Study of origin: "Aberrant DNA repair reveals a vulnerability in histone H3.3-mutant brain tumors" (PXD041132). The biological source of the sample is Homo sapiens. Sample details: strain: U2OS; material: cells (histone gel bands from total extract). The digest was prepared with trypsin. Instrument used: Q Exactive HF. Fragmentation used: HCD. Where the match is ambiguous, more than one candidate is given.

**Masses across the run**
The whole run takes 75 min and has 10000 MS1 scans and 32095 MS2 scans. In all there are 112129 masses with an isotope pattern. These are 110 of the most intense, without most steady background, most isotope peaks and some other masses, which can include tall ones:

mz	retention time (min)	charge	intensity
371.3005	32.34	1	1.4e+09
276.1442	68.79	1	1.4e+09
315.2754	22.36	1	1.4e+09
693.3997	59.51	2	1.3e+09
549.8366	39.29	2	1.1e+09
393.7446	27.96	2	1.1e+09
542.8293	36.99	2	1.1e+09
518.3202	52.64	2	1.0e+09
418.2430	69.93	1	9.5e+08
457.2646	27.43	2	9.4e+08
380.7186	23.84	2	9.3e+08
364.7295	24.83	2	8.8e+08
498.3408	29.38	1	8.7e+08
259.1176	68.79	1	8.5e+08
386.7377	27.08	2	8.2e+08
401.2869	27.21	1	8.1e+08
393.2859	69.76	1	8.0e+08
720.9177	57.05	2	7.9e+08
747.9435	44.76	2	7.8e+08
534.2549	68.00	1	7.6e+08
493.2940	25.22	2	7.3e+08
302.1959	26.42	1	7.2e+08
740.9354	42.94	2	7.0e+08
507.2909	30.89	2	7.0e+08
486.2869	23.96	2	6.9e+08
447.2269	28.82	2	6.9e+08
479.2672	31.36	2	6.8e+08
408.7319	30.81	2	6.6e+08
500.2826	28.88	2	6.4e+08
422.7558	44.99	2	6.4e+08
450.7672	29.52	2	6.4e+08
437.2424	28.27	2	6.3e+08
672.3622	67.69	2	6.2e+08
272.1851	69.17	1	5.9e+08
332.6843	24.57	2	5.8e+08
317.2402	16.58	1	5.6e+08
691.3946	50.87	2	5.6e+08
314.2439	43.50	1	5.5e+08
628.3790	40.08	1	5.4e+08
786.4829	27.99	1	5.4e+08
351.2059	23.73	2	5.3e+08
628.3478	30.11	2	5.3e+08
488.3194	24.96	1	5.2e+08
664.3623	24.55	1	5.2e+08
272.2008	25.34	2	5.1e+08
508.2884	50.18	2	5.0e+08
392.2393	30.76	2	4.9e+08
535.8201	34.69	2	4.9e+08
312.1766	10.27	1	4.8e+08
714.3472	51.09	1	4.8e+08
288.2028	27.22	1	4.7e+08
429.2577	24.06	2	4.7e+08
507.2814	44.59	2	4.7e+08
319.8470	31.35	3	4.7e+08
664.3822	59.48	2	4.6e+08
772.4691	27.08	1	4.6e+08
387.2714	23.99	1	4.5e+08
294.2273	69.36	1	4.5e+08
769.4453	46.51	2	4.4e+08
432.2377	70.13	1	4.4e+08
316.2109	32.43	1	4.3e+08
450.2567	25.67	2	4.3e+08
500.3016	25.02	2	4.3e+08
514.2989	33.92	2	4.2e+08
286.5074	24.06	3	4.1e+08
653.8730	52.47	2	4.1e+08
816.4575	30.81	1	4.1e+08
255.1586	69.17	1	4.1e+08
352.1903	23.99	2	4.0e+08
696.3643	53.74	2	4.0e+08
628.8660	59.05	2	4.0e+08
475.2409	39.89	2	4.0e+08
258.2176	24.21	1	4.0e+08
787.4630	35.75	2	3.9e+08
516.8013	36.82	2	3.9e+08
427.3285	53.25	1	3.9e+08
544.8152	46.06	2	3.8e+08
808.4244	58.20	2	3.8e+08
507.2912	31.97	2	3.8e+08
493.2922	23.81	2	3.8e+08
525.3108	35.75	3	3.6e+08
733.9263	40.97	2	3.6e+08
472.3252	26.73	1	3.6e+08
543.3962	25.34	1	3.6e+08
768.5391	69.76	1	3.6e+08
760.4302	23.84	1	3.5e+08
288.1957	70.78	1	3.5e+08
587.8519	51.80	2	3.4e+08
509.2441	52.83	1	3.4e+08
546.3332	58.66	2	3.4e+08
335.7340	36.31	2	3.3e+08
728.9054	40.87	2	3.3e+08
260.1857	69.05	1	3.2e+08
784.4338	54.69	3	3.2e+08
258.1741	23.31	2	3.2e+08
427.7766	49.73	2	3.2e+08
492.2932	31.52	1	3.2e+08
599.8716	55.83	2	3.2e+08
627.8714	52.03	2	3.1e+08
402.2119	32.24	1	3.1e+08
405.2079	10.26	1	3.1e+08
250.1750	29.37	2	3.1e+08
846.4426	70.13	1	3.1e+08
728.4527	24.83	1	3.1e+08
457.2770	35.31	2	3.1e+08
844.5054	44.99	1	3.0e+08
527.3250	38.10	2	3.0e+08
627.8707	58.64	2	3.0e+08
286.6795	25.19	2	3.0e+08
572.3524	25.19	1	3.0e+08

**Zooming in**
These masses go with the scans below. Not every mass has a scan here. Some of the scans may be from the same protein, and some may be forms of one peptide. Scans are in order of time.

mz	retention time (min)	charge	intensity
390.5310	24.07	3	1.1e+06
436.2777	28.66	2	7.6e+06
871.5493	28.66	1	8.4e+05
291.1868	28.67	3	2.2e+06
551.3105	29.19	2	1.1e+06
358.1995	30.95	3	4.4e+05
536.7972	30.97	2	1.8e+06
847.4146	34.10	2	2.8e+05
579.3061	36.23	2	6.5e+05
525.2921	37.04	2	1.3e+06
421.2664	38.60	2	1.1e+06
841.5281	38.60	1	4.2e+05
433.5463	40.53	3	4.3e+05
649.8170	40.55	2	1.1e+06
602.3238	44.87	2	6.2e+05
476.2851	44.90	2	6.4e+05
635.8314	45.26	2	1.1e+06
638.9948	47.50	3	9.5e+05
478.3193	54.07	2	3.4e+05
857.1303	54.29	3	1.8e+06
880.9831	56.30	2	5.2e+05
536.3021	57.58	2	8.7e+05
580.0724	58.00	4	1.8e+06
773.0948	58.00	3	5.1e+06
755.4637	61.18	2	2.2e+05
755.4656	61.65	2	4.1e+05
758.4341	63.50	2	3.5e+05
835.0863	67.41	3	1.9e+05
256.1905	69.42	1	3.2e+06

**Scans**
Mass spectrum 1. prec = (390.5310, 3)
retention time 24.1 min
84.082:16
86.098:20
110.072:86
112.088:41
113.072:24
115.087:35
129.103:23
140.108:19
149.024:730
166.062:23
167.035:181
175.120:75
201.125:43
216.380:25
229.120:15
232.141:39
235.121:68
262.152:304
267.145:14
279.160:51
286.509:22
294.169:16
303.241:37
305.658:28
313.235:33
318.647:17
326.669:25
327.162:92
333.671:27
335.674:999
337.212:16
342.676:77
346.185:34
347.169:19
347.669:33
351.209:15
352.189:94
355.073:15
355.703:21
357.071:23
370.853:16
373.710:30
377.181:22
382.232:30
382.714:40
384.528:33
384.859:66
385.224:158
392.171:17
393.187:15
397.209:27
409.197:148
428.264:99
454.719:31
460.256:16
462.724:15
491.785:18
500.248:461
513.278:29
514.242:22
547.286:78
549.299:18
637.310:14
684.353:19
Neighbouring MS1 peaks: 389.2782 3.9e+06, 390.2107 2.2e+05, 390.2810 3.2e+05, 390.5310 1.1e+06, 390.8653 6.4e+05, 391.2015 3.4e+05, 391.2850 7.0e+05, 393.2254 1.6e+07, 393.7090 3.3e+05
Ion assignments: 175.12 [y1 +R] | 262.15 [y2 +S] | 377.18 [y3 +D] | 267.15 [y4^2+ +R] | 335.67 [y5^2+ +H] | 393.19 [y6^2+ +D] | 352.19 [y8^3+ +LR] | 229.12 [b2 +DL] | 385.22 [b3 +R] | 500.25 [b4 +D] | 637.31 [b5 +H] | 397.21 [b6^2+ +R] | 454.72 [b7^2+ +D] | 326.67 [y5-H2O^2+] | 327.16 [y5-NH3^2+] | 462.72 [y7-NH3^2+] | 201.13 [a2] | 384.53 [parent-H2O^3+] | 384.86 [parent-NH3^3+] | 294.17 [internal HR] | 409.20 [internal RDH] | 86.10 [immonium L/I] | 110.07 [immonium H] | 112.09 [immonium R-NH3]
Best hit: DLRDHRDSR
Match confidence: almost certain

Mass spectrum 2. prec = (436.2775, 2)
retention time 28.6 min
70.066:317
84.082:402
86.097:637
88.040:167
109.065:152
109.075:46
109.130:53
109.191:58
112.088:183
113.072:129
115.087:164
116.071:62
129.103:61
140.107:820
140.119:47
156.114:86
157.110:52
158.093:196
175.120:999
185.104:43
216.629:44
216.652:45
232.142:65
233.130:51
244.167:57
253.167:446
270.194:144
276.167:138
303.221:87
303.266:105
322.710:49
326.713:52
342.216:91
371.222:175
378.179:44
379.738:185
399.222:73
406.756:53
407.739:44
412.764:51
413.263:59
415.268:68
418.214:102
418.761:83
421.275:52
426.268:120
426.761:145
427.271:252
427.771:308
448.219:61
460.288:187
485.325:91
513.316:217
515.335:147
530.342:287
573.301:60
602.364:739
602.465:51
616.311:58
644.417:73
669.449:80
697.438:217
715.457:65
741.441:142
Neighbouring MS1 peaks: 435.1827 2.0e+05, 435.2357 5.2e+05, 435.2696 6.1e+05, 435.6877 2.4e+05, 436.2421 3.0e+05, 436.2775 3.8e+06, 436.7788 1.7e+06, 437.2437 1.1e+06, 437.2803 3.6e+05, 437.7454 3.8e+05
Ion assignments: 175.12 [y1 +R] | 515.34 [y4 +GVK[+56.0262]] | 602.36 [y5 +S] | 379.74 [y6^2+ +R] | 270.19 [b2 +IR] | 513.32 [b5 +SGV] | 697.44 [b6 +K[+56.0262]] | 157.11 [y1-H2O] | 158.09 [y1-NH3] | 342.22 [y2-NH3] | 741.44 [y6-NH3] | 371.22 [y6-NH3^2+] | 253.17 [b2-NH3] | 485.33 [a5] | 427.27 [parent-H2O^2+] | 86.10 [immonium L/I] | 112.09 [immonium R-NH3]
Best hit: IRSGVK[+56.0262]R
Match confidence: highly likely

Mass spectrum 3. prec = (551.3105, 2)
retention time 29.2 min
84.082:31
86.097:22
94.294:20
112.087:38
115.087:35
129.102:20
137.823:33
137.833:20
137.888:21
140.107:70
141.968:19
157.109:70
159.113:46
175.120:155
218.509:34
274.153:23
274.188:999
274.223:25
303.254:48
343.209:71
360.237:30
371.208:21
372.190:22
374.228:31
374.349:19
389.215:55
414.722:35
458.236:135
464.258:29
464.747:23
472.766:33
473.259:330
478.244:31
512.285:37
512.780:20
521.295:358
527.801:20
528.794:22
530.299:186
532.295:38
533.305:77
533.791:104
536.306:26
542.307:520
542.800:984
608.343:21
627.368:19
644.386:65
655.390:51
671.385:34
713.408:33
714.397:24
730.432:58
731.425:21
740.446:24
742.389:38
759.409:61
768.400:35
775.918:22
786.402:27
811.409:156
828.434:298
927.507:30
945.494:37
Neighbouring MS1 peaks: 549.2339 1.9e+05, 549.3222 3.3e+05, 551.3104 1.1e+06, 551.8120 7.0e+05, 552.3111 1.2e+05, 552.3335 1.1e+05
Ion assignments: 175.12 [y1 +R] | 274.19 [y2 +V] | 389.22 [y3 +D] | 644.39 [y5 +VR] | 759.41 [y6 +D] | 343.21 [b3 +SVR] | 458.24 [b4 +D] | 713.41 [b6 +VR] | 828.43 [b7 +D] | 414.72 [b7^2+] | 927.51 [b8 +V] | 464.26 [b8^2+] | 157.11 [y1-H2O] | 371.21 [y3-H2O] | 372.19 [y3-NH3] | 742.39 [y6-NH3] | 811.41 [b7-NH3] | 159.11 [a2] | 542.31 [parent-H2O^2+] | 542.80 [parent-NH3^2+] | 112.09 [immonium R-NH3]
Best hit: SVRDVRDVR
Match confidence: highly likely

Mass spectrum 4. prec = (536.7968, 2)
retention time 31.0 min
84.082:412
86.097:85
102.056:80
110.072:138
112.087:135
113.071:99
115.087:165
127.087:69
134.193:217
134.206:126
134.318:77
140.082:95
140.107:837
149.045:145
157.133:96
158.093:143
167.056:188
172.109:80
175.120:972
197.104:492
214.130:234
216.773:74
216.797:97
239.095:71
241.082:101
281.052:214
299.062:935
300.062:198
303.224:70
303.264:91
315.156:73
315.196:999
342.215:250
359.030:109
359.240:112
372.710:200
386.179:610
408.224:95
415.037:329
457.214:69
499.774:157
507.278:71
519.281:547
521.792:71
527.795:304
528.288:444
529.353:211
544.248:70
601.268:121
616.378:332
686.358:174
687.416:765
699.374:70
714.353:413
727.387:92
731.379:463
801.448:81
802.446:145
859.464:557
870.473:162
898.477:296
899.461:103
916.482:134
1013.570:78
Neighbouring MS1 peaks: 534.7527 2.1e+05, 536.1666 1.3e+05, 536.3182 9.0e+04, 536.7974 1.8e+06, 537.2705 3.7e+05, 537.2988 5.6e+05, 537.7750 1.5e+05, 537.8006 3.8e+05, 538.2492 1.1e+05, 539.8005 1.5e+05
Ion assignments: 175.12 [y1 +R] | 359.24 [y2 +K[+56.0262]] | 616.38 [y5 +SGL] | 687.42 [y6 +A] | 802.45 [y7 +D] | 859.46 [y8 +G] | 214.13 [b2 +GR] | 386.18 [b4 +GD] | 457.21 [b5 +A] | 544.25 [b6 +S] | 601.27 [b7 +G] | 714.35 [b8 +L] | 898.48 [b9 +K[+56.0262]] | 158.09 [y1-NH3] | 342.22 [y2-NH3] | 499.77 [y9-NH3^2+] | 197.10 [b2-NH3] | 686.36 [a8] | 527.80 [parent-H2O^2+] | 528.29 [parent-NH3^2+] | 86.10 [immonium L/I] | 112.09 [immonium R-NH3]
Best hit: GRGDASGLK[+56.0262]R
Match confidence: highly likely

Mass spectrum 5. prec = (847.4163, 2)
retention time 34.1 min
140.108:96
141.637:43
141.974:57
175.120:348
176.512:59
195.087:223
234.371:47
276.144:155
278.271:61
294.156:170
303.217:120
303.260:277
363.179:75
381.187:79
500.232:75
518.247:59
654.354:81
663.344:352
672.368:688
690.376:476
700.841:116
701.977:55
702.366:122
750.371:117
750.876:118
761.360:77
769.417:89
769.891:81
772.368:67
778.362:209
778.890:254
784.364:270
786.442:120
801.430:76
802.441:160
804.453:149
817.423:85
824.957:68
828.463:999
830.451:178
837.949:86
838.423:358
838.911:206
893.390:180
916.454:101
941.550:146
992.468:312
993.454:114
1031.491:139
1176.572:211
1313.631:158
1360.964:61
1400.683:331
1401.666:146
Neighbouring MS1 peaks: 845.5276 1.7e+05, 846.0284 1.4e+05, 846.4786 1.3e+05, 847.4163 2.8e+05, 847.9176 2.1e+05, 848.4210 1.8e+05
Ion assignments: 175.12 [y1 +R] | 663.34 [y7] | 778.36 [y8 +D] | 893.39 [y9 +D] | 992.47 [y10 +V] | 1176.57 [y11 +K[+56.0262]] | 1313.63 [y12 +H] | 1400.68 [y13 +S] | 700.84 [y13^2+] | 750.37 [y14^2+ +V] | 778.89 [y15^2+ +G] | 195.09 [b2 +HG] | 294.16 [b3 +V] | 381.19 [b4 +S] | 518.25 [b5 +H] | 702.37 [b6 +K[+56.0262]] | 801.43 [b7 +V] | 916.45 [b8 +D] | 1031.49 [b9 +D] | 769.89 [y15-H2O^2+] | 276.14 [b3-H2O] | 363.18 [b4-H2O] | 500.23 [b5-H2O] | 838.42 [parent-H2O^2+] | 838.91 [parent-NH3^2+] | 750.88 [y14^2+ isotope]
Best hit: HGVSHK[+56.0262]VDDSSGSIGR
Match confidence: highly likely

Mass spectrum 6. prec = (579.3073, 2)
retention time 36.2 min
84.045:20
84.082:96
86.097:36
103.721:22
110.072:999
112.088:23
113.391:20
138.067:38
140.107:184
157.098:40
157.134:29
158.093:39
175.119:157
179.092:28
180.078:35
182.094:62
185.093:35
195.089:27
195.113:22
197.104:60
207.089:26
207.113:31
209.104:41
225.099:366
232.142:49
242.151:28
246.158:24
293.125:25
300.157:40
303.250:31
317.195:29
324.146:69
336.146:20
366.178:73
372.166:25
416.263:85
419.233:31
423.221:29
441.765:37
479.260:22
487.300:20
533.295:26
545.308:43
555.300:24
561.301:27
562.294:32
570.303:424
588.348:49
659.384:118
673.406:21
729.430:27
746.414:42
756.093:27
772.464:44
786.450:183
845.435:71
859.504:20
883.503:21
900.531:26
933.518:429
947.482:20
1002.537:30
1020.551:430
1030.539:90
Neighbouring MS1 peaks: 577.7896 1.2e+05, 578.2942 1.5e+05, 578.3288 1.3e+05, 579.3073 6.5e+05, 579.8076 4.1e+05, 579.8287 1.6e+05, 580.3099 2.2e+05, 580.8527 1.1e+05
Ion assignments: 175.12 [y1 +R] | 416.26 [y3 +GK[+56.0262]] | 545.31 [y4 +E] | 729.43 [y5 +K[+56.0262]] | 786.45 [y6 +G] | 933.52 [y7 +F] | 1020.55 [y8 +S] | 225.10 [b2 +HS] | 372.17 [b3 +F] | 158.09 [y1-NH3] | 1002.54 [y8-H2O] | 207.09 [b2-H2O] | 197.10 [a2] | 570.30 [parent-H2O^2+] | 242.15 [internal GK[+56.0262]] | 84.05 [immonium E-H2O] | 110.07 [immonium H] | 112.09 [immonium R-NH3]
Best hit: HSFGK[+56.0262]EGK[+56.0262]R
Match confidence: highly likely

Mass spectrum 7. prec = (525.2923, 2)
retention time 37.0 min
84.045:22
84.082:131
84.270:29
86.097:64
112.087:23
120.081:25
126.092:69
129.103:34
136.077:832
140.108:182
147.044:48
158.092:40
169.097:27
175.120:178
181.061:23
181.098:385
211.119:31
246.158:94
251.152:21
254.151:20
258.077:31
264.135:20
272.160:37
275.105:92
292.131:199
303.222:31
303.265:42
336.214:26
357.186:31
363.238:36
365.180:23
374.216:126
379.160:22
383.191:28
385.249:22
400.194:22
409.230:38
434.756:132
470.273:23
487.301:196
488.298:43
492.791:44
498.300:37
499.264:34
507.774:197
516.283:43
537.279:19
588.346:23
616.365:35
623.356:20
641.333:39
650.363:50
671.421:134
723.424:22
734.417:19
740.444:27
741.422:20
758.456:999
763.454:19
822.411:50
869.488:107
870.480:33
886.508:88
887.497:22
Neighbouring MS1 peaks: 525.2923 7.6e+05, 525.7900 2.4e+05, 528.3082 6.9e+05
Ion assignments: 175.12 [y1 +R] | 246.16 [y2 +A] | 374.22 [y3 +Q] | 487.30 [y4 +L] | 671.42 [y5 +K[+56.0262]] | 336.21 [y5^2+] | 758.46 [y6 +S] | 886.51 [y7 +Q] | 292.13 [b2 +YQ] | 379.16 [b3 +S] | 158.09 [y1-NH3] | 357.19 [y3-NH3] | 470.27 [y4-NH3] | 740.44 [y6-H2O] | 741.42 [y6-NH3] | 869.49 [y7-NH3] | 434.76 [y7-H2O^2+] | 275.11 [b2-NH3] | 264.14 [a2] | 516.28 [parent-H2O^2+] | 254.15 [internal SK[+56.0262]-H2O] | 272.16 [internal SK[+56.0262]] | 385.25 [internal SK[+56.0262]L] | 84.05 [immonium Q-NH3] | 86.10 [immonium L/I] | 112.09 [immonium R-NH3] | 136.08 [immonium Y]
Best hit: YQSK[+56.0262]LQAR
Match confidence: highly likely

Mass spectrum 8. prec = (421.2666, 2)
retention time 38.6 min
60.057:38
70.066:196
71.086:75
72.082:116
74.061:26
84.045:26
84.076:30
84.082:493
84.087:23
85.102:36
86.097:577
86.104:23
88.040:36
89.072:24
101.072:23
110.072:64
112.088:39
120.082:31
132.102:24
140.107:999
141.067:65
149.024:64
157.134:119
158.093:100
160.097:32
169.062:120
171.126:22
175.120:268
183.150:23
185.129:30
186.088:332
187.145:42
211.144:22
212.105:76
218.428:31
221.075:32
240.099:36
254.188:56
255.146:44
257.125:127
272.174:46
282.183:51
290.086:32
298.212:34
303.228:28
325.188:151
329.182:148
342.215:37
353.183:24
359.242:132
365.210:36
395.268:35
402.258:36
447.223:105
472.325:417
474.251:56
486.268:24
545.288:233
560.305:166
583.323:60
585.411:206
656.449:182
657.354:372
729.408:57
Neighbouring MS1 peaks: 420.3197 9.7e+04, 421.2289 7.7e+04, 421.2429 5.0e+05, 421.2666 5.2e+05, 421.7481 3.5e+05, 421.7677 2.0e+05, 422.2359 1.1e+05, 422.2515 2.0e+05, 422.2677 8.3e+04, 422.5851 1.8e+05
Ion assignments: 175.12 [y1 +R] | 359.24 [y2 +K[+56.0262]] | 472.33 [y3 +I] | 585.41 [y4 +L] | 656.45 [y5 +A] | 186.09 [b2 +AN] | 257.13 [b3 +A] | 342.22 [y2-NH3] | 169.06 [b2-NH3] | 240.10 [b3-NH3] | 353.18 [b4-NH3] | 158.09 [a2] | 298.21 [internal ALI] | 86.10 [immonium L/I] | 112.09 [immonium R-NH3]
Best hit: ANALIK[+56.0262]R
Match confidence: highly likely

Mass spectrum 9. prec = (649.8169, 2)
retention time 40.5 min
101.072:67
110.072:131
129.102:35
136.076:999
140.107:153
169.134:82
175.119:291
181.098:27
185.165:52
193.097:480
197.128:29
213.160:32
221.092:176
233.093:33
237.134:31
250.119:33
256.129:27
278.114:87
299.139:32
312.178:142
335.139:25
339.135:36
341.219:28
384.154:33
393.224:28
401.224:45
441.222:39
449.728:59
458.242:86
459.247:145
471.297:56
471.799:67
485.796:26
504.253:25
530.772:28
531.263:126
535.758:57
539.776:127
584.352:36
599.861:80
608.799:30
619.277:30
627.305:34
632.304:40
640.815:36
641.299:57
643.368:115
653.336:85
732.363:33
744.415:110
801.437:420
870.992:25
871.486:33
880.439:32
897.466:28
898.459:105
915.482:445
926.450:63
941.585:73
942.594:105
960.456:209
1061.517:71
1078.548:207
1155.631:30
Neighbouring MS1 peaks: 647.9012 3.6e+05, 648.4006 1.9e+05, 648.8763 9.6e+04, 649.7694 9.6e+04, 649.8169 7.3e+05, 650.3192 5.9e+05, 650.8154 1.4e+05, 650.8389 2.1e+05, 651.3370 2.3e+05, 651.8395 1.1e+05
Ion assignments: 175.12 [y1 +R] | 312.18 [y2 +H] | 459.25 [y3 +F] | 643.37 [y4 +K[+56.0262]] | 744.42 [y5 +T] | 801.44 [y6 +G] | 401.22 [y6^2+] | 915.48 [y7 +N] | 458.24 [y7^2+] | 1078.55 [y8 +Y] | 539.78 [y8^2+] | 221.09 [b2 +GY] | 384.15 [b3 +Y] | 897.47 [y7-H2O] | 898.46 [y7-NH3] | 449.73 [y7-NH3^2+] | 1061.52 [y8-NH3] | 530.77 [y8-H2O^2+] | 531.26 [y8-NH3^2+] | 193.10 [a2] | 640.82 [parent-H2O^2+] | 641.30 [parent-NH3^2+] | 250.12 [internal YN-CO] | 278.11 [internal YN] | 110.07 [immonium H] | 136.08 [immonium Y]
Best hit: GYYNGTK[+56.0262]FHR
Match confidence: highly likely

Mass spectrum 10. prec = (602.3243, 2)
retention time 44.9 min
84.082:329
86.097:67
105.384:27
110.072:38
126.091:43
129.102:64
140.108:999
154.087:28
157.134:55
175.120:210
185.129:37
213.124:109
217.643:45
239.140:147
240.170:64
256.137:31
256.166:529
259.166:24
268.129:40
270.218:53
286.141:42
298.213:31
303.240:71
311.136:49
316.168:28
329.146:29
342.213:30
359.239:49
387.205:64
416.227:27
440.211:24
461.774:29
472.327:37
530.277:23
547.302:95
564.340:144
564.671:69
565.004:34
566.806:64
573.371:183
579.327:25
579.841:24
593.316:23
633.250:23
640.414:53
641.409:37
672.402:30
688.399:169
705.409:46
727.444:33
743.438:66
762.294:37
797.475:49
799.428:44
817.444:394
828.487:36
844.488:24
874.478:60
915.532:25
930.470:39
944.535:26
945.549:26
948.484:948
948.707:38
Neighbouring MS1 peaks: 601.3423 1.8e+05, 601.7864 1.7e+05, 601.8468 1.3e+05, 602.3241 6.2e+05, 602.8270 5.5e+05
Ion assignments: 175.12 [y1 +R] | 359.24 [y2 +K[+56.0262]] | 472.33 [y3 +L] | 573.37 [y4 +T] | 688.40 [y5 +D] | 817.44 [y6 +E] | 948.48 [y7 +M] | 566.81 [y8^2+ +K[+56.0262]] | 256.17 [b2 +AK[+56.0262]] | 387.21 [b3 +M] | 342.21 [y2-NH3] | 799.43 [y6-H2O] | 930.47 [y7-H2O] | 239.14 [b2-NH3] | 593.32 [parent-H2O^2+] | 270.22 [internal LK[+56.0262]-CO] | 298.21 [internal LK[+56.0262]] | 316.17 [internal K[+56.0262]M] | 86.10 [immonium L/I]
Best hit: AK[+56.0262]MEDTLK[+56.0262]R
Match confidence: highly likely

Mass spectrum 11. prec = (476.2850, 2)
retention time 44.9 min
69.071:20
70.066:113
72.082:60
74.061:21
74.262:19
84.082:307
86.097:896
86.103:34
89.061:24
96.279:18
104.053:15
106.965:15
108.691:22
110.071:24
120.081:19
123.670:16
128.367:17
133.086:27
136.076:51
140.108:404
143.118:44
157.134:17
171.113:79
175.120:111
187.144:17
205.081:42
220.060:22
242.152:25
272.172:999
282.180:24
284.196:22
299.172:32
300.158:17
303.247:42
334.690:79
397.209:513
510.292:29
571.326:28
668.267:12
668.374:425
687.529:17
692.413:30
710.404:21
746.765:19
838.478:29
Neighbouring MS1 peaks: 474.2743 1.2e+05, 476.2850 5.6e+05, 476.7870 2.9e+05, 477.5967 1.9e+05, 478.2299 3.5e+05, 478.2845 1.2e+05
Ion assignments: 175.12 [y1 +R] | 272.17 [y2 +P] | 571.33 [y4 +K[+56.0262]D] | 668.37 [y5 +P] | 334.69 [y5^2+] | 838.48 [y7 +GI] | 171.11 [b2 +LG] | 284.20 [b3 +I] | 143.12 [a2] | 282.18 [internal PK[+56.0262]] | 300.16 [internal K[+56.0262]D] | 397.21 [internal PK[+56.0262]D] | 510.29 [internal IPK[+56.0262]D] | 70.07 [immonium P] | 86.10 [immonium L/I]
Best hit: LGIPK[+56.0262]DPR
Match confidence: highly likely

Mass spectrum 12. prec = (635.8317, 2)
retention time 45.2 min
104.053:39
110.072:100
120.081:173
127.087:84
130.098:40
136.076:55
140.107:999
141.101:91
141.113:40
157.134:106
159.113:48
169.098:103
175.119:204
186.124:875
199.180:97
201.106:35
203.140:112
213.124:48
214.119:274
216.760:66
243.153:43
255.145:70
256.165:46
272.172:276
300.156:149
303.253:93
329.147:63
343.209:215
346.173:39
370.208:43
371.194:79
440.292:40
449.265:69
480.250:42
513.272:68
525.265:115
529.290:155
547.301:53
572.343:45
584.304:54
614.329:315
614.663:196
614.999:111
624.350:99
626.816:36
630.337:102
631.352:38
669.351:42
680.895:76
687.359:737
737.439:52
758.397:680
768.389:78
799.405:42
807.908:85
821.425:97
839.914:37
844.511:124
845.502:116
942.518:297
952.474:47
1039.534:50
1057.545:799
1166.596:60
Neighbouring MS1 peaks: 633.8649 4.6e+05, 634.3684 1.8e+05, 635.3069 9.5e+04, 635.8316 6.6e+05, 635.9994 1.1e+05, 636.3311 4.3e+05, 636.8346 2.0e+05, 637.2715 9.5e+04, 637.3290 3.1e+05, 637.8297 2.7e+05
Ion assignments: 175.12 [y1 +R] | 272.17 [y2 +P] | 343.21 [y3 +A] | 529.29 [y4 +W] | 630.34 [y5 +T] | 687.36 [y6 +G] | 758.40 [y7 +A] | 942.52 [y8 +K[+56.0262]] | 1057.55 [y9 +D] | 214.12 [b2 +NV] | 329.15 [b3 +D] | 513.27 [b4 +K[+56.0262]] | 584.30 [b5 +A] | 255.15 [y2-NH3] | 669.35 [y6-H2O] | 1039.53 [y9-H2O] | 186.12 [a2] | 169.10 [internal AP] | 256.17 [internal K[+56.0262]A] | 300.16 [internal DK[+56.0262]] | 371.19 [internal DK[+56.0262]A]
Best hit: NVDK[+56.0262]AGTWAPR
Match confidence: highly likely

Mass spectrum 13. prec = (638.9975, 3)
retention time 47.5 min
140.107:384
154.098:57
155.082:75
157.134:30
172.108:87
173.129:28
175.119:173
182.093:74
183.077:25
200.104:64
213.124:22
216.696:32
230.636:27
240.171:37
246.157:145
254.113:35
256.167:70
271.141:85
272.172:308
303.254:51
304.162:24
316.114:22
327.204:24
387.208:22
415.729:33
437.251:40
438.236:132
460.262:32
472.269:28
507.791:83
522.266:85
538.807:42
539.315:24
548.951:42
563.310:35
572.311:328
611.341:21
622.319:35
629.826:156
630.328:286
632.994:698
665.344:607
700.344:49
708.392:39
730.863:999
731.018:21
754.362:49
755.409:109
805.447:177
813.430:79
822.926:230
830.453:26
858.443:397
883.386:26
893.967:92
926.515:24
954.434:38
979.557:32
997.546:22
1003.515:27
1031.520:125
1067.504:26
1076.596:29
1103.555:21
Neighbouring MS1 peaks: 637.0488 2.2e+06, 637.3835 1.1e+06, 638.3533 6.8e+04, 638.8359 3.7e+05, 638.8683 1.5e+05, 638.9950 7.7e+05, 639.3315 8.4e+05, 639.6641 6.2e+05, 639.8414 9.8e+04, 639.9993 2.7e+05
Ion assignments: 175.12 [y1 +R] | 304.16 [y2 +E] | 460.26 [y3 +R] | 230.64 [y3^2+] | 830.45 [y6 +LQE] | 415.73 [y6^2+] | 472.27 [y7^2+ +I] | 507.79 [y8^2+ +A] | 572.31 [y9^2+ +E] | 629.83 [y10^2+ +D] | 665.34 [y11^2+ +A] | 730.86 [y12^2+ +M] | 822.93 [y13^2+ +K[+56.0262]] | 548.95 [y13^3+] | 858.44 [y14^2+ +A] | 893.97 [y15^2+ +A] | 200.10 [b2 +QA] | 271.14 [b3 +A] | 700.34 [y5-NH3] | 813.43 [y6-NH3] | 926.52 [y7-NH3] | 997.55 [y8-NH3] | 563.31 [y9-H2O^2+] | 182.09 [b2-H2O] | 183.08 [b2-NH3] | 254.11 [b3-NH3] | 437.25 [b4-H2O] | 438.24 [b4-NH3] | 754.36 [b7-H2O] | 954.43 [b9-H2O] | 172.11 [a2] | 632.99 [parent-H2O^3+] | 256.17 [internal AK[+56.0262]] | 316.11 [internal ADE] | 327.20 [internal AAK[+56.0262]] | 387.21 [internal AK[+56.0262]M]
Best hit: QAAK[+56.0262]MADEAILQERER
Match confidence: highly likely

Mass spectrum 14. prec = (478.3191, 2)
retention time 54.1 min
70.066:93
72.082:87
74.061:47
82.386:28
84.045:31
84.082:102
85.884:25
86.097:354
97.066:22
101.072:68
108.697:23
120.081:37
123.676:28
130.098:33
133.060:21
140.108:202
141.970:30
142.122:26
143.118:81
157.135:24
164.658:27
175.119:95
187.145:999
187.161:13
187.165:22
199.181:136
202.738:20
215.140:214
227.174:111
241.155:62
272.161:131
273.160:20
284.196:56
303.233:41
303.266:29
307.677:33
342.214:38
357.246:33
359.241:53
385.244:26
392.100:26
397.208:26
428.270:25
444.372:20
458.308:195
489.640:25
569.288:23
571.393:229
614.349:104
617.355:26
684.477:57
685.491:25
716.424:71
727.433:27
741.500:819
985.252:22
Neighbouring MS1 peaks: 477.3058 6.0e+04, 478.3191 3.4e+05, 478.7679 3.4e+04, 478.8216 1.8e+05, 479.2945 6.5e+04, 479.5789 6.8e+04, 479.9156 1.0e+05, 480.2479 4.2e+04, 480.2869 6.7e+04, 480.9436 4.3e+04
Ion assignments: 175.12 [y1 +R] | 359.24 [y2 +K[+56.0262]] | 458.31 [y3 +V] | 571.39 [y4 +L] | 684.48 [y5 +L] | 741.50 [y6 +G] | 215.14 [b2 +TL] | 272.16 [b3 +G] | 385.24 [b4 +L] | 342.21 [y2-NH3] | 74.06 [a1] | 187.15 [a2] | 199.18 [internal LL-CO] | 227.17 [internal LL] | 284.20 [internal VK[+56.0262]] | 72.08 [immonium V] | 86.10 [immonium L/I]
Best hit: TLGLLVK[+56.0262]R
Match confidence: highly likely

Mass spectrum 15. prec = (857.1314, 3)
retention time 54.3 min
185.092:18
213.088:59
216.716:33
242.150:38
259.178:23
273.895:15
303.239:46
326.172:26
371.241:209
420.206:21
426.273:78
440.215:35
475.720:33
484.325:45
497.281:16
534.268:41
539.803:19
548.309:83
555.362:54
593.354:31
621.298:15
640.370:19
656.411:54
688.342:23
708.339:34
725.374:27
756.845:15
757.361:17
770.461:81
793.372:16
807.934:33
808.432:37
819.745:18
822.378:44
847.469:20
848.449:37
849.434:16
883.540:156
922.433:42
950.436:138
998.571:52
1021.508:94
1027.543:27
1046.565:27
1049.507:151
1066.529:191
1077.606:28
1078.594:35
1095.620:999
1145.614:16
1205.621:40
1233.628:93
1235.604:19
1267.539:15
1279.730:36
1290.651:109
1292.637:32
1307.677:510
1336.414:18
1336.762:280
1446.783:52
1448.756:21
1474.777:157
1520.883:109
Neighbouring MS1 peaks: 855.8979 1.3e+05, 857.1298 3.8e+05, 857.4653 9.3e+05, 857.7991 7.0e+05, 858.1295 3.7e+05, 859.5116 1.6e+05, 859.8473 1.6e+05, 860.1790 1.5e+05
Ion assignments: 371.24 [y3 +PVR] | 484.33 [y4 +L] | 555.36 [y5 +A] | 656.41 [y6 +T] | 770.46 [y7 +N] | 883.54 [y8 +L] | 998.57 [y9 +D] | 1095.62 [y10 +P] | 548.31 [y10^2+] | 1279.73 [y11 +K[+56.0262]] | 640.37 [y11^2+] | 1336.76 [y12 +G] | 1520.88 [y13 +K[+56.0262]] | 534.27 [b4] | 621.30 [b5 +S] | 708.34 [b6 +S] | 822.38 [b7 +N] | 950.44 [b8 +Q] | 475.72 [b8^2+] | 1049.51 [b9 +V] | 1233.63 [b10 +K[+56.0262]] | 1290.65 [b11 +G] | 1474.78 [b12 +K[+56.0262]] | 1077.61 [y10-H2O] | 1078.59 [y10-NH3] | 539.80 [y10-NH3^2+] | 1021.51 [a9] | 1446.78 [a12] | 185.09 [internal PD-CO] | 213.09 [internal PD] | 242.15 [internal K[+56.0262]G] | 326.17 [internal PDL] | 426.27 [internal K[+56.0262]GK[+56.0262]] | 440.22 [internal PDLN]
Best hit: VRYDSSNQVK[+56.0262]GK[+56.0262]PDLNTALPVR
Match confidence: highly likely

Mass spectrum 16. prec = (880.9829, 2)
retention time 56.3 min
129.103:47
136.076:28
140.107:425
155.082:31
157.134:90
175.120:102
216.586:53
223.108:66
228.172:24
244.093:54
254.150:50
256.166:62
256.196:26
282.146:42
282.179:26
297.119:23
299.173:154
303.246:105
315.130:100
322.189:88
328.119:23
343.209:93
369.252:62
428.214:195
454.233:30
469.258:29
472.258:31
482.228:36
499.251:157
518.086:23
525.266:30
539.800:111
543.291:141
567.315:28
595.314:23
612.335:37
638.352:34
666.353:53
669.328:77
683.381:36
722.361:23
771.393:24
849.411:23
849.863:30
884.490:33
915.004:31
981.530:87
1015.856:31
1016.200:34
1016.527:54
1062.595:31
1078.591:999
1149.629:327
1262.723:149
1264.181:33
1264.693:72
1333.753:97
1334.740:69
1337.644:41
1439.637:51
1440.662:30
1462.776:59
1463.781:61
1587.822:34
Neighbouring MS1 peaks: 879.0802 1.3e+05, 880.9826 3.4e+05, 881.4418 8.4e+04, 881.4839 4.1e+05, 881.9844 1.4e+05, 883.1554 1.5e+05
Ion assignments: 175.12 [y1 +R] | 343.21 [y3 +PA] | 472.26 [y4 +E] | 543.29 [y5 +A] | 771.39 [y7 +LD] | 884.49 [y8 +L] | 981.53 [y9 +P] | 1078.59 [y10 +P] | 539.80 [y10^2+] | 1149.63 [y11 +A] | 1262.72 [y12 +L] | 1333.75 [y13 +A] | 1462.78 [y14 +E] | 299.17 [b2 +K[+56.0262]N] | 428.21 [b3 +E] | 499.25 [b4 +A] | 612.34 [b5 +L] | 683.38 [b6 +A] | 454.23 [y4-H2O] | 282.15 [b2-NH3] | 482.23 [b4-NH3] | 595.31 [b5-NH3] | 666.35 [b6-NH3] | 157.13 [a1] | 244.09 [internal NE] | 256.17 [internal ALA] | 297.12 [internal NEA-H2O] | 315.13 [internal NEA] | 1463.78 [y14 isotope]
Best hit: K[+56.0262]NEALAPPLLDAEPAR
Match confidence: highly likely

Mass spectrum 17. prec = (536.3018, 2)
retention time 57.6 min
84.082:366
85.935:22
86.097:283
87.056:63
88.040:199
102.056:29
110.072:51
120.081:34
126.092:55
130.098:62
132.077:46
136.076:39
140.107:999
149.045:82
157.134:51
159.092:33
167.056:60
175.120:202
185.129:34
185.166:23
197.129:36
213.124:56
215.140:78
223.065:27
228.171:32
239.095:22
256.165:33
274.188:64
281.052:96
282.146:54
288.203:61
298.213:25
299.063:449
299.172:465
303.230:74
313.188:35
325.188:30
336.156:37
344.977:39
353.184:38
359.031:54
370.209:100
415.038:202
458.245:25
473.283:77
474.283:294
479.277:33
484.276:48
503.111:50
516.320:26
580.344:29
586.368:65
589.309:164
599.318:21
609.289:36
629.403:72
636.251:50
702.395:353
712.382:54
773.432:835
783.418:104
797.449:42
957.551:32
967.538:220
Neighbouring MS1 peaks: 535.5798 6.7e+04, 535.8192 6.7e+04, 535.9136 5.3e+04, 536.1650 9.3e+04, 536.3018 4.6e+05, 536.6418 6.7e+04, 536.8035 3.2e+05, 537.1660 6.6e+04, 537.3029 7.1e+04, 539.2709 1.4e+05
Ion assignments: 175.12 [y1 +R] | 288.20 [y2 +L] | 474.28 [y3 +W] | 589.31 [y4 +D] | 702.40 [y5 +L] | 773.43 [y6 +A] | 957.55 [y7 +K[+56.0262]] | 479.28 [y7^2+] | 299.17 [b2 +NK[+56.0262]] | 370.21 [b3 +A] | 282.15 [b2-NH3] | 353.18 [b3-NH3] | 87.06 [a1] | 157.13 [internal AL-CO] | 185.13 [internal AL] | 228.17 [internal K[+56.0262]A-CO] | 256.17 [internal K[+56.0262]A] | 484.28 [internal K[+56.0262]ALD] | 86.10 [immonium L/I] | 88.04 [immonium D] | 159.09 [immonium W]
Best hit: NK[+56.0262]ALDWLR
Match confidence: highly likely

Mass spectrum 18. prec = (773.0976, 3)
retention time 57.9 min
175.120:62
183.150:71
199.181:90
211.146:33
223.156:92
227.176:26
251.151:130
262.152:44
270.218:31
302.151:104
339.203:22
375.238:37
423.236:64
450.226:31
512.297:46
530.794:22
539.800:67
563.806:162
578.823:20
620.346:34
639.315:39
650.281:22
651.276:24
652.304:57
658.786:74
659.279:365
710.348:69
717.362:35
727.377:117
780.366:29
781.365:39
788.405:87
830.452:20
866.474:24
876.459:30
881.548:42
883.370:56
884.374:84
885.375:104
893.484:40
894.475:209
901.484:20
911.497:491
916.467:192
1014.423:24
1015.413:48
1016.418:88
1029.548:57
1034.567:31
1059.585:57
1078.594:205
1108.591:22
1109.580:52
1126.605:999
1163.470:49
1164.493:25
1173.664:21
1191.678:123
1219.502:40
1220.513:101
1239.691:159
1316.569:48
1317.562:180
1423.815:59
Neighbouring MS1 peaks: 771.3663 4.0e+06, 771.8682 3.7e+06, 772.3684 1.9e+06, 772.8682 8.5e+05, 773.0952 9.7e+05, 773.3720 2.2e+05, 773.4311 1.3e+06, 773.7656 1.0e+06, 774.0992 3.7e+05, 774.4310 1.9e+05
Ion assignments: 175.12 [y1 +R] | 262.15 [y2 +S] | 375.24 [y3 +L] | 512.30 [y4 +H] | 788.41 [y6 +EF] | 916.47 [y7 +Q] | 1029.55 [y8 +I] | 1126.61 [y9 +P] | 563.81 [y9^2+] | 1239.69 [y10 +L] | 620.35 [y10^2+] | 1423.82 [y11 +K[+56.0262]] | 251.15 [b2 +HL] | 423.24 [b4 +TA] | 639.32 [b6 +SE] | 710.35 [b7 +A] | 894.48 [b8 +K[+56.0262]] | 1078.59 [b9 +K[+56.0262]] | 539.80 [b9^2+] | 1191.68 [b10 +L] | 450.23 [y7-NH3^2+] | 1108.59 [y9-H2O] | 1109.58 [y9-NH3] | 876.46 [b8-H2O] | 530.79 [b9-H2O^2+] | 1173.66 [b10-H2O] | 223.16 [a2] | 866.47 [a8] | 183.15 [internal LP-CO] | 211.15 [internal LP] | 339.20 [internal PIQ]
Best hit: HLTASEAK[+56.0262]K[+56.0262]LPIQEFHLSR
Match confidence: highly likely

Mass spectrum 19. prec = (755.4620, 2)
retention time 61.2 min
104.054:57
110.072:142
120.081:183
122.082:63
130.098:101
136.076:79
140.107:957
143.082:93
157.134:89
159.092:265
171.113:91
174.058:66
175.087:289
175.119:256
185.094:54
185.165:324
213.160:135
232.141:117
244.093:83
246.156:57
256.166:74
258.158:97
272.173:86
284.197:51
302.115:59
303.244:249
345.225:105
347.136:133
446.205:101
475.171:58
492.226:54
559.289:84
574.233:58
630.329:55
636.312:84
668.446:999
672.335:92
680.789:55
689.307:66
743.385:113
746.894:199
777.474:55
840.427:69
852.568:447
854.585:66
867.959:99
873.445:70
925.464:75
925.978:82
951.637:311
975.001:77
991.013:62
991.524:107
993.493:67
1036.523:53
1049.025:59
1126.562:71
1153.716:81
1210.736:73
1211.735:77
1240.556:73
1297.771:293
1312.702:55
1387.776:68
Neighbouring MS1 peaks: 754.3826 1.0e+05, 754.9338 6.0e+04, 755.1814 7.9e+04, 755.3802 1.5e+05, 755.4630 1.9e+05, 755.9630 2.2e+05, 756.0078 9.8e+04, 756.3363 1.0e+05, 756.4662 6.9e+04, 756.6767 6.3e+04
Ion assignments: 175.12 [y1 +R] | 232.14 [y2 +G] | 345.23 [y3 +I] | 668.45 [y6 +PII] | 1153.72 [y9 +WVK[+72.0211]] | 1210.74 [y10 +G] | 1297.77 [y11 +S] | 213.16 [b2 +LV] | 185.17 [a2] | 284.20 [internal IIG] | 159.09 [immonium W] | 1211.74 [y10 isotope]
Best hit: LVSGWVK[+72.0211]PIIIGR
Match confidence: more likely than not

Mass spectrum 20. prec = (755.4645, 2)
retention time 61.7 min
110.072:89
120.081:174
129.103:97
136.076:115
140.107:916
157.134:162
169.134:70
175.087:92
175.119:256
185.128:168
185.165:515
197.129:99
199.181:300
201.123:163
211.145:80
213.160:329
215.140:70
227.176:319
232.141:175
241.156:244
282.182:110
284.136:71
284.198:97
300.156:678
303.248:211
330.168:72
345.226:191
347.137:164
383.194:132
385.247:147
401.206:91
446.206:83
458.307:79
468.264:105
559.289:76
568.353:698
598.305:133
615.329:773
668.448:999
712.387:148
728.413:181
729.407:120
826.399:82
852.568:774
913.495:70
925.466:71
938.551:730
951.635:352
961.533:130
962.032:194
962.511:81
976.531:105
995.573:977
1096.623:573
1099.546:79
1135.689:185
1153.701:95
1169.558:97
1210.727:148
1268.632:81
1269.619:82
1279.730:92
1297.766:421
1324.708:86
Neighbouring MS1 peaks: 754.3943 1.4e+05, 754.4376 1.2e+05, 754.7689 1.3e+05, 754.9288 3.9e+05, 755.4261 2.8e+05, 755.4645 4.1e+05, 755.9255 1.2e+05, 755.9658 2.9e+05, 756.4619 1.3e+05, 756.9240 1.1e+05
Ion assignments: 175.12 [y1 +R] | 232.14 [y2 +G] | 345.23 [y3 +I] | 458.31 [y4 +I] | 668.45 [y6 +PI] | 1153.70 [y9 +WVK[+72.0211]] | 1210.73 [y10 +G] | 1297.77 [y11 +S] | 213.16 [b2 +LV] | 1279.73 [y11-H2O] | 282.18 [b3-H2O] | 185.17 [a2] | 284.20 [internal IIG]
Best hit: LVSGWVK[+72.0211]PIIIGR
Match confidence: more likely than not

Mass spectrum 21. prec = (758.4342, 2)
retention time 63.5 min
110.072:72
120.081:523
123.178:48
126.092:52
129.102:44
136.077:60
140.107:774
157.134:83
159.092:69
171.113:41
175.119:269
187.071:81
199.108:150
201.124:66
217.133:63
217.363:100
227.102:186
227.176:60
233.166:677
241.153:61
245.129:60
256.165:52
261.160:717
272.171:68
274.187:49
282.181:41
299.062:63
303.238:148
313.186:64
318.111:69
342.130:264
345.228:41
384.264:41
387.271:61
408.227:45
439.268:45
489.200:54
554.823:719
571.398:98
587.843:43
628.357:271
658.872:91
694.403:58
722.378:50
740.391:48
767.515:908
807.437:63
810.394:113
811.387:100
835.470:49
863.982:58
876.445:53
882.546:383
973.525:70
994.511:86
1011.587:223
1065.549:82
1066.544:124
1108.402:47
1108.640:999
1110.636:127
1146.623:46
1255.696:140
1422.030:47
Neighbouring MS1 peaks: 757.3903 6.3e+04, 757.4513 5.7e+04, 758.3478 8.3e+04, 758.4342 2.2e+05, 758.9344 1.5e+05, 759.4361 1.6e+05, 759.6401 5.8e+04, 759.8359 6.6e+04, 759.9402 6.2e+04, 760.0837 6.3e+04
Ion assignments: 175.12 [y1 +R] | 274.19 [y2 +V] | 387.27 [y3 +I] | 571.40 [y4 +K[+56.0262]] | 767.52 [y6 +PV] | 384.26 [y6^2+] | 882.55 [y7 +D] | 1011.59 [y8 +E] | 1108.64 [y9 +P] | 554.82 [y9^2+] | 1255.70 [y10 +F] | 628.36 [y10^2+] | 261.16 [b2 +LF] | 408.23 [b3 +F] | 233.17 [a2] | 199.11 [internal PE-CO] | 217.13 [internal FP-CO] | 227.10 [internal PE] | 245.13 [internal FP] | 342.13 [internal PED] | 489.20 [internal FPED] | 722.38 [internal PEDPVK[+56.0262]] | 120.08 [immonium F]
Best hit: LFFPEDPVK[+56.0262]IVR
Match confidence: highly likely

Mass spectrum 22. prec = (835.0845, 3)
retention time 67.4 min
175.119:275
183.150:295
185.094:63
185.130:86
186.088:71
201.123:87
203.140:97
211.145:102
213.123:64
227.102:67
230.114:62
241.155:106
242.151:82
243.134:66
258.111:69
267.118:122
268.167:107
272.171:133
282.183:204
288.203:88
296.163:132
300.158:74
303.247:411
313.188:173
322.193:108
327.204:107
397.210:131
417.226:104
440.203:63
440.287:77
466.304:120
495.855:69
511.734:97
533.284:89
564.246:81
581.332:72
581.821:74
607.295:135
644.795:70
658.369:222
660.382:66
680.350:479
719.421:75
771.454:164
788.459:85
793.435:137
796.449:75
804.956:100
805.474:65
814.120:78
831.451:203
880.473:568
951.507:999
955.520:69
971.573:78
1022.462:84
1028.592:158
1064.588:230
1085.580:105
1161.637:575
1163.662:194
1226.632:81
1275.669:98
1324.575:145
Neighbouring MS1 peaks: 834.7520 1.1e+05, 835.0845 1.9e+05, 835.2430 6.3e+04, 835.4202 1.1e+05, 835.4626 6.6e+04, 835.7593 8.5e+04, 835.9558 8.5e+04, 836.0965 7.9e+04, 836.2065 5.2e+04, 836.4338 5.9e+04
Ion assignments: 175.12 [y1 +R] | 533.28 [y4 +AWT] | 680.35 [y5 +F] | 793.44 [y6 +I] | 880.47 [y7 +S] | 951.51 [y8 +A] | 1064.59 [y9 +I] | 1161.64 [y10 +P] | 581.33 [y10^2+] | 1275.67 [y11 +N] | 282.18 [internal PIA]
Best hit: M[+15.9949]YQK[+56.0262]GQETSTNPIASIFAWTR isolated at M+2
Match confidence: about even

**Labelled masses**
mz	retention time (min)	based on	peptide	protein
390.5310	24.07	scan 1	DLRDHRDSR	NCOA5
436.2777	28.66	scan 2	IRSGVK[+56.0262]R	FEN1
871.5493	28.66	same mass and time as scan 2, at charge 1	IRSGVK[+56.0262]R	FEN1
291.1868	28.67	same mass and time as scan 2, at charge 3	IRSGVK[+56.0262]R	FEN1
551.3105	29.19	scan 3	SVRDVRDVR	NCOA5
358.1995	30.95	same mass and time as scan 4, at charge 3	GRGDASGLK[+56.0262]R	TOMM70
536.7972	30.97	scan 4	GRGDASGLK[+56.0262]R	TOMM70
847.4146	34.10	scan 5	HGVSHK[+56.0262]VDDSSGSIGR	GARS1
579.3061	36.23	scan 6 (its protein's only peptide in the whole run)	HSFGK[+56.0262]EGK[+56.0262]R	PRIM2 (rests on one peptide)
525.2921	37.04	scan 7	YQSK[+56.0262]LQAR	NUP35
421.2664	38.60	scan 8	ANALIK[+56.0262]R	TOMM70
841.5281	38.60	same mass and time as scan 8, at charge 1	ANALIK[+56.0262]R	TOMM70
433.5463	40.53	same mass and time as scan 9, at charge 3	GYYNGTK[+56.0262]FHR	PPIL1
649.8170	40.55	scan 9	GYYNGTK[+56.0262]FHR	PPIL1
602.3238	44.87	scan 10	AK[+56.0262]MEDTLK[+56.0262]R	GARS1
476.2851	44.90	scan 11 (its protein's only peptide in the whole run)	LGIPK[+56.0262]DPR	ETS1 (rests on one peptide)
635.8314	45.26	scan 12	NVDK[+56.0262]AGTWAPR	MGAT2
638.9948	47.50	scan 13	QAAK[+56.0262]MADEAILQERER	NCOA5
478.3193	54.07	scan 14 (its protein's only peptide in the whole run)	TLGLLVK[+56.0262]R	PARD3 (rests on one peptide)
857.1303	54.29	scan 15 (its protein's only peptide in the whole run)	VRYDSSNQVK[+56.0262]GK[+56.0262]PDLNTALPVR	MBD3 (rests on one peptide)
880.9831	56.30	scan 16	K[+56.0262]NEALAPPLLDAEPAR	MGAT2
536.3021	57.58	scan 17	NK[+56.0262]ALDWLR	B3GAT3
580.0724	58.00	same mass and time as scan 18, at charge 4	HLTASEAK[+56.0262]K[+56.0262]LPIQEFHLSR	FEN1
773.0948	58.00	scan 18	HLTASEAK[+56.0262]K[+56.0262]LPIQEFHLSR	FEN1
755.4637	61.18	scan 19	LVSGWVK[+72.0211]PIIIGR (uncertain)	IDH1, if the peptide is right
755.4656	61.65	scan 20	LVSGWVK[+72.0211]PIIIGR (uncertain)	IDH1, if the peptide is right
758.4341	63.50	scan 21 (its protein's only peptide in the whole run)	LFFPEDPVK[+56.0262]IVR	PHYKPL (rests on one peptide)
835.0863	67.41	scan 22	M[+15.9949]YQK[+56.0262]GQETSTNPIASIFAWTR isolated at M+2 (only a guess)	IDH1, if the peptide is right
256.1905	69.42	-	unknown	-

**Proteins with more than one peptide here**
- Scans 1, 3 and 13: 3 peptides of Nuclear receptor coactivator 5 (NCOA5, Q9HCD5). These scans cover residues 68-85 and 312-327 of its 579 residues.
- Scans 2 and 18: 2 peptides of Flap endonuclease 1 (FEN1, P39748). These scans cover residues 193-211 and 321-327 of its 380 residues.
- Scans 4 and 8: 2 peptides of Mitochondrial import receptor subunit TOM70 (TOMM70, O94826). These scans cover residues 70-79 and 367-373 of its 608 residues.
- Scans 5 and 10: 2 peptides of Glycine--tRNA ligase (GARS1, P41250). These scans cover residues 122-130 and 641-656 of its 739 residues.
- Scans 12 and 16: 2 peptides of Alpha-1,6-mannosyl-glycoprotein 2-beta-N-acetylglucosaminyltransferase (MGAT2, Q10469). These scans cover residues 33-48 and 106-116 of its 447 residues.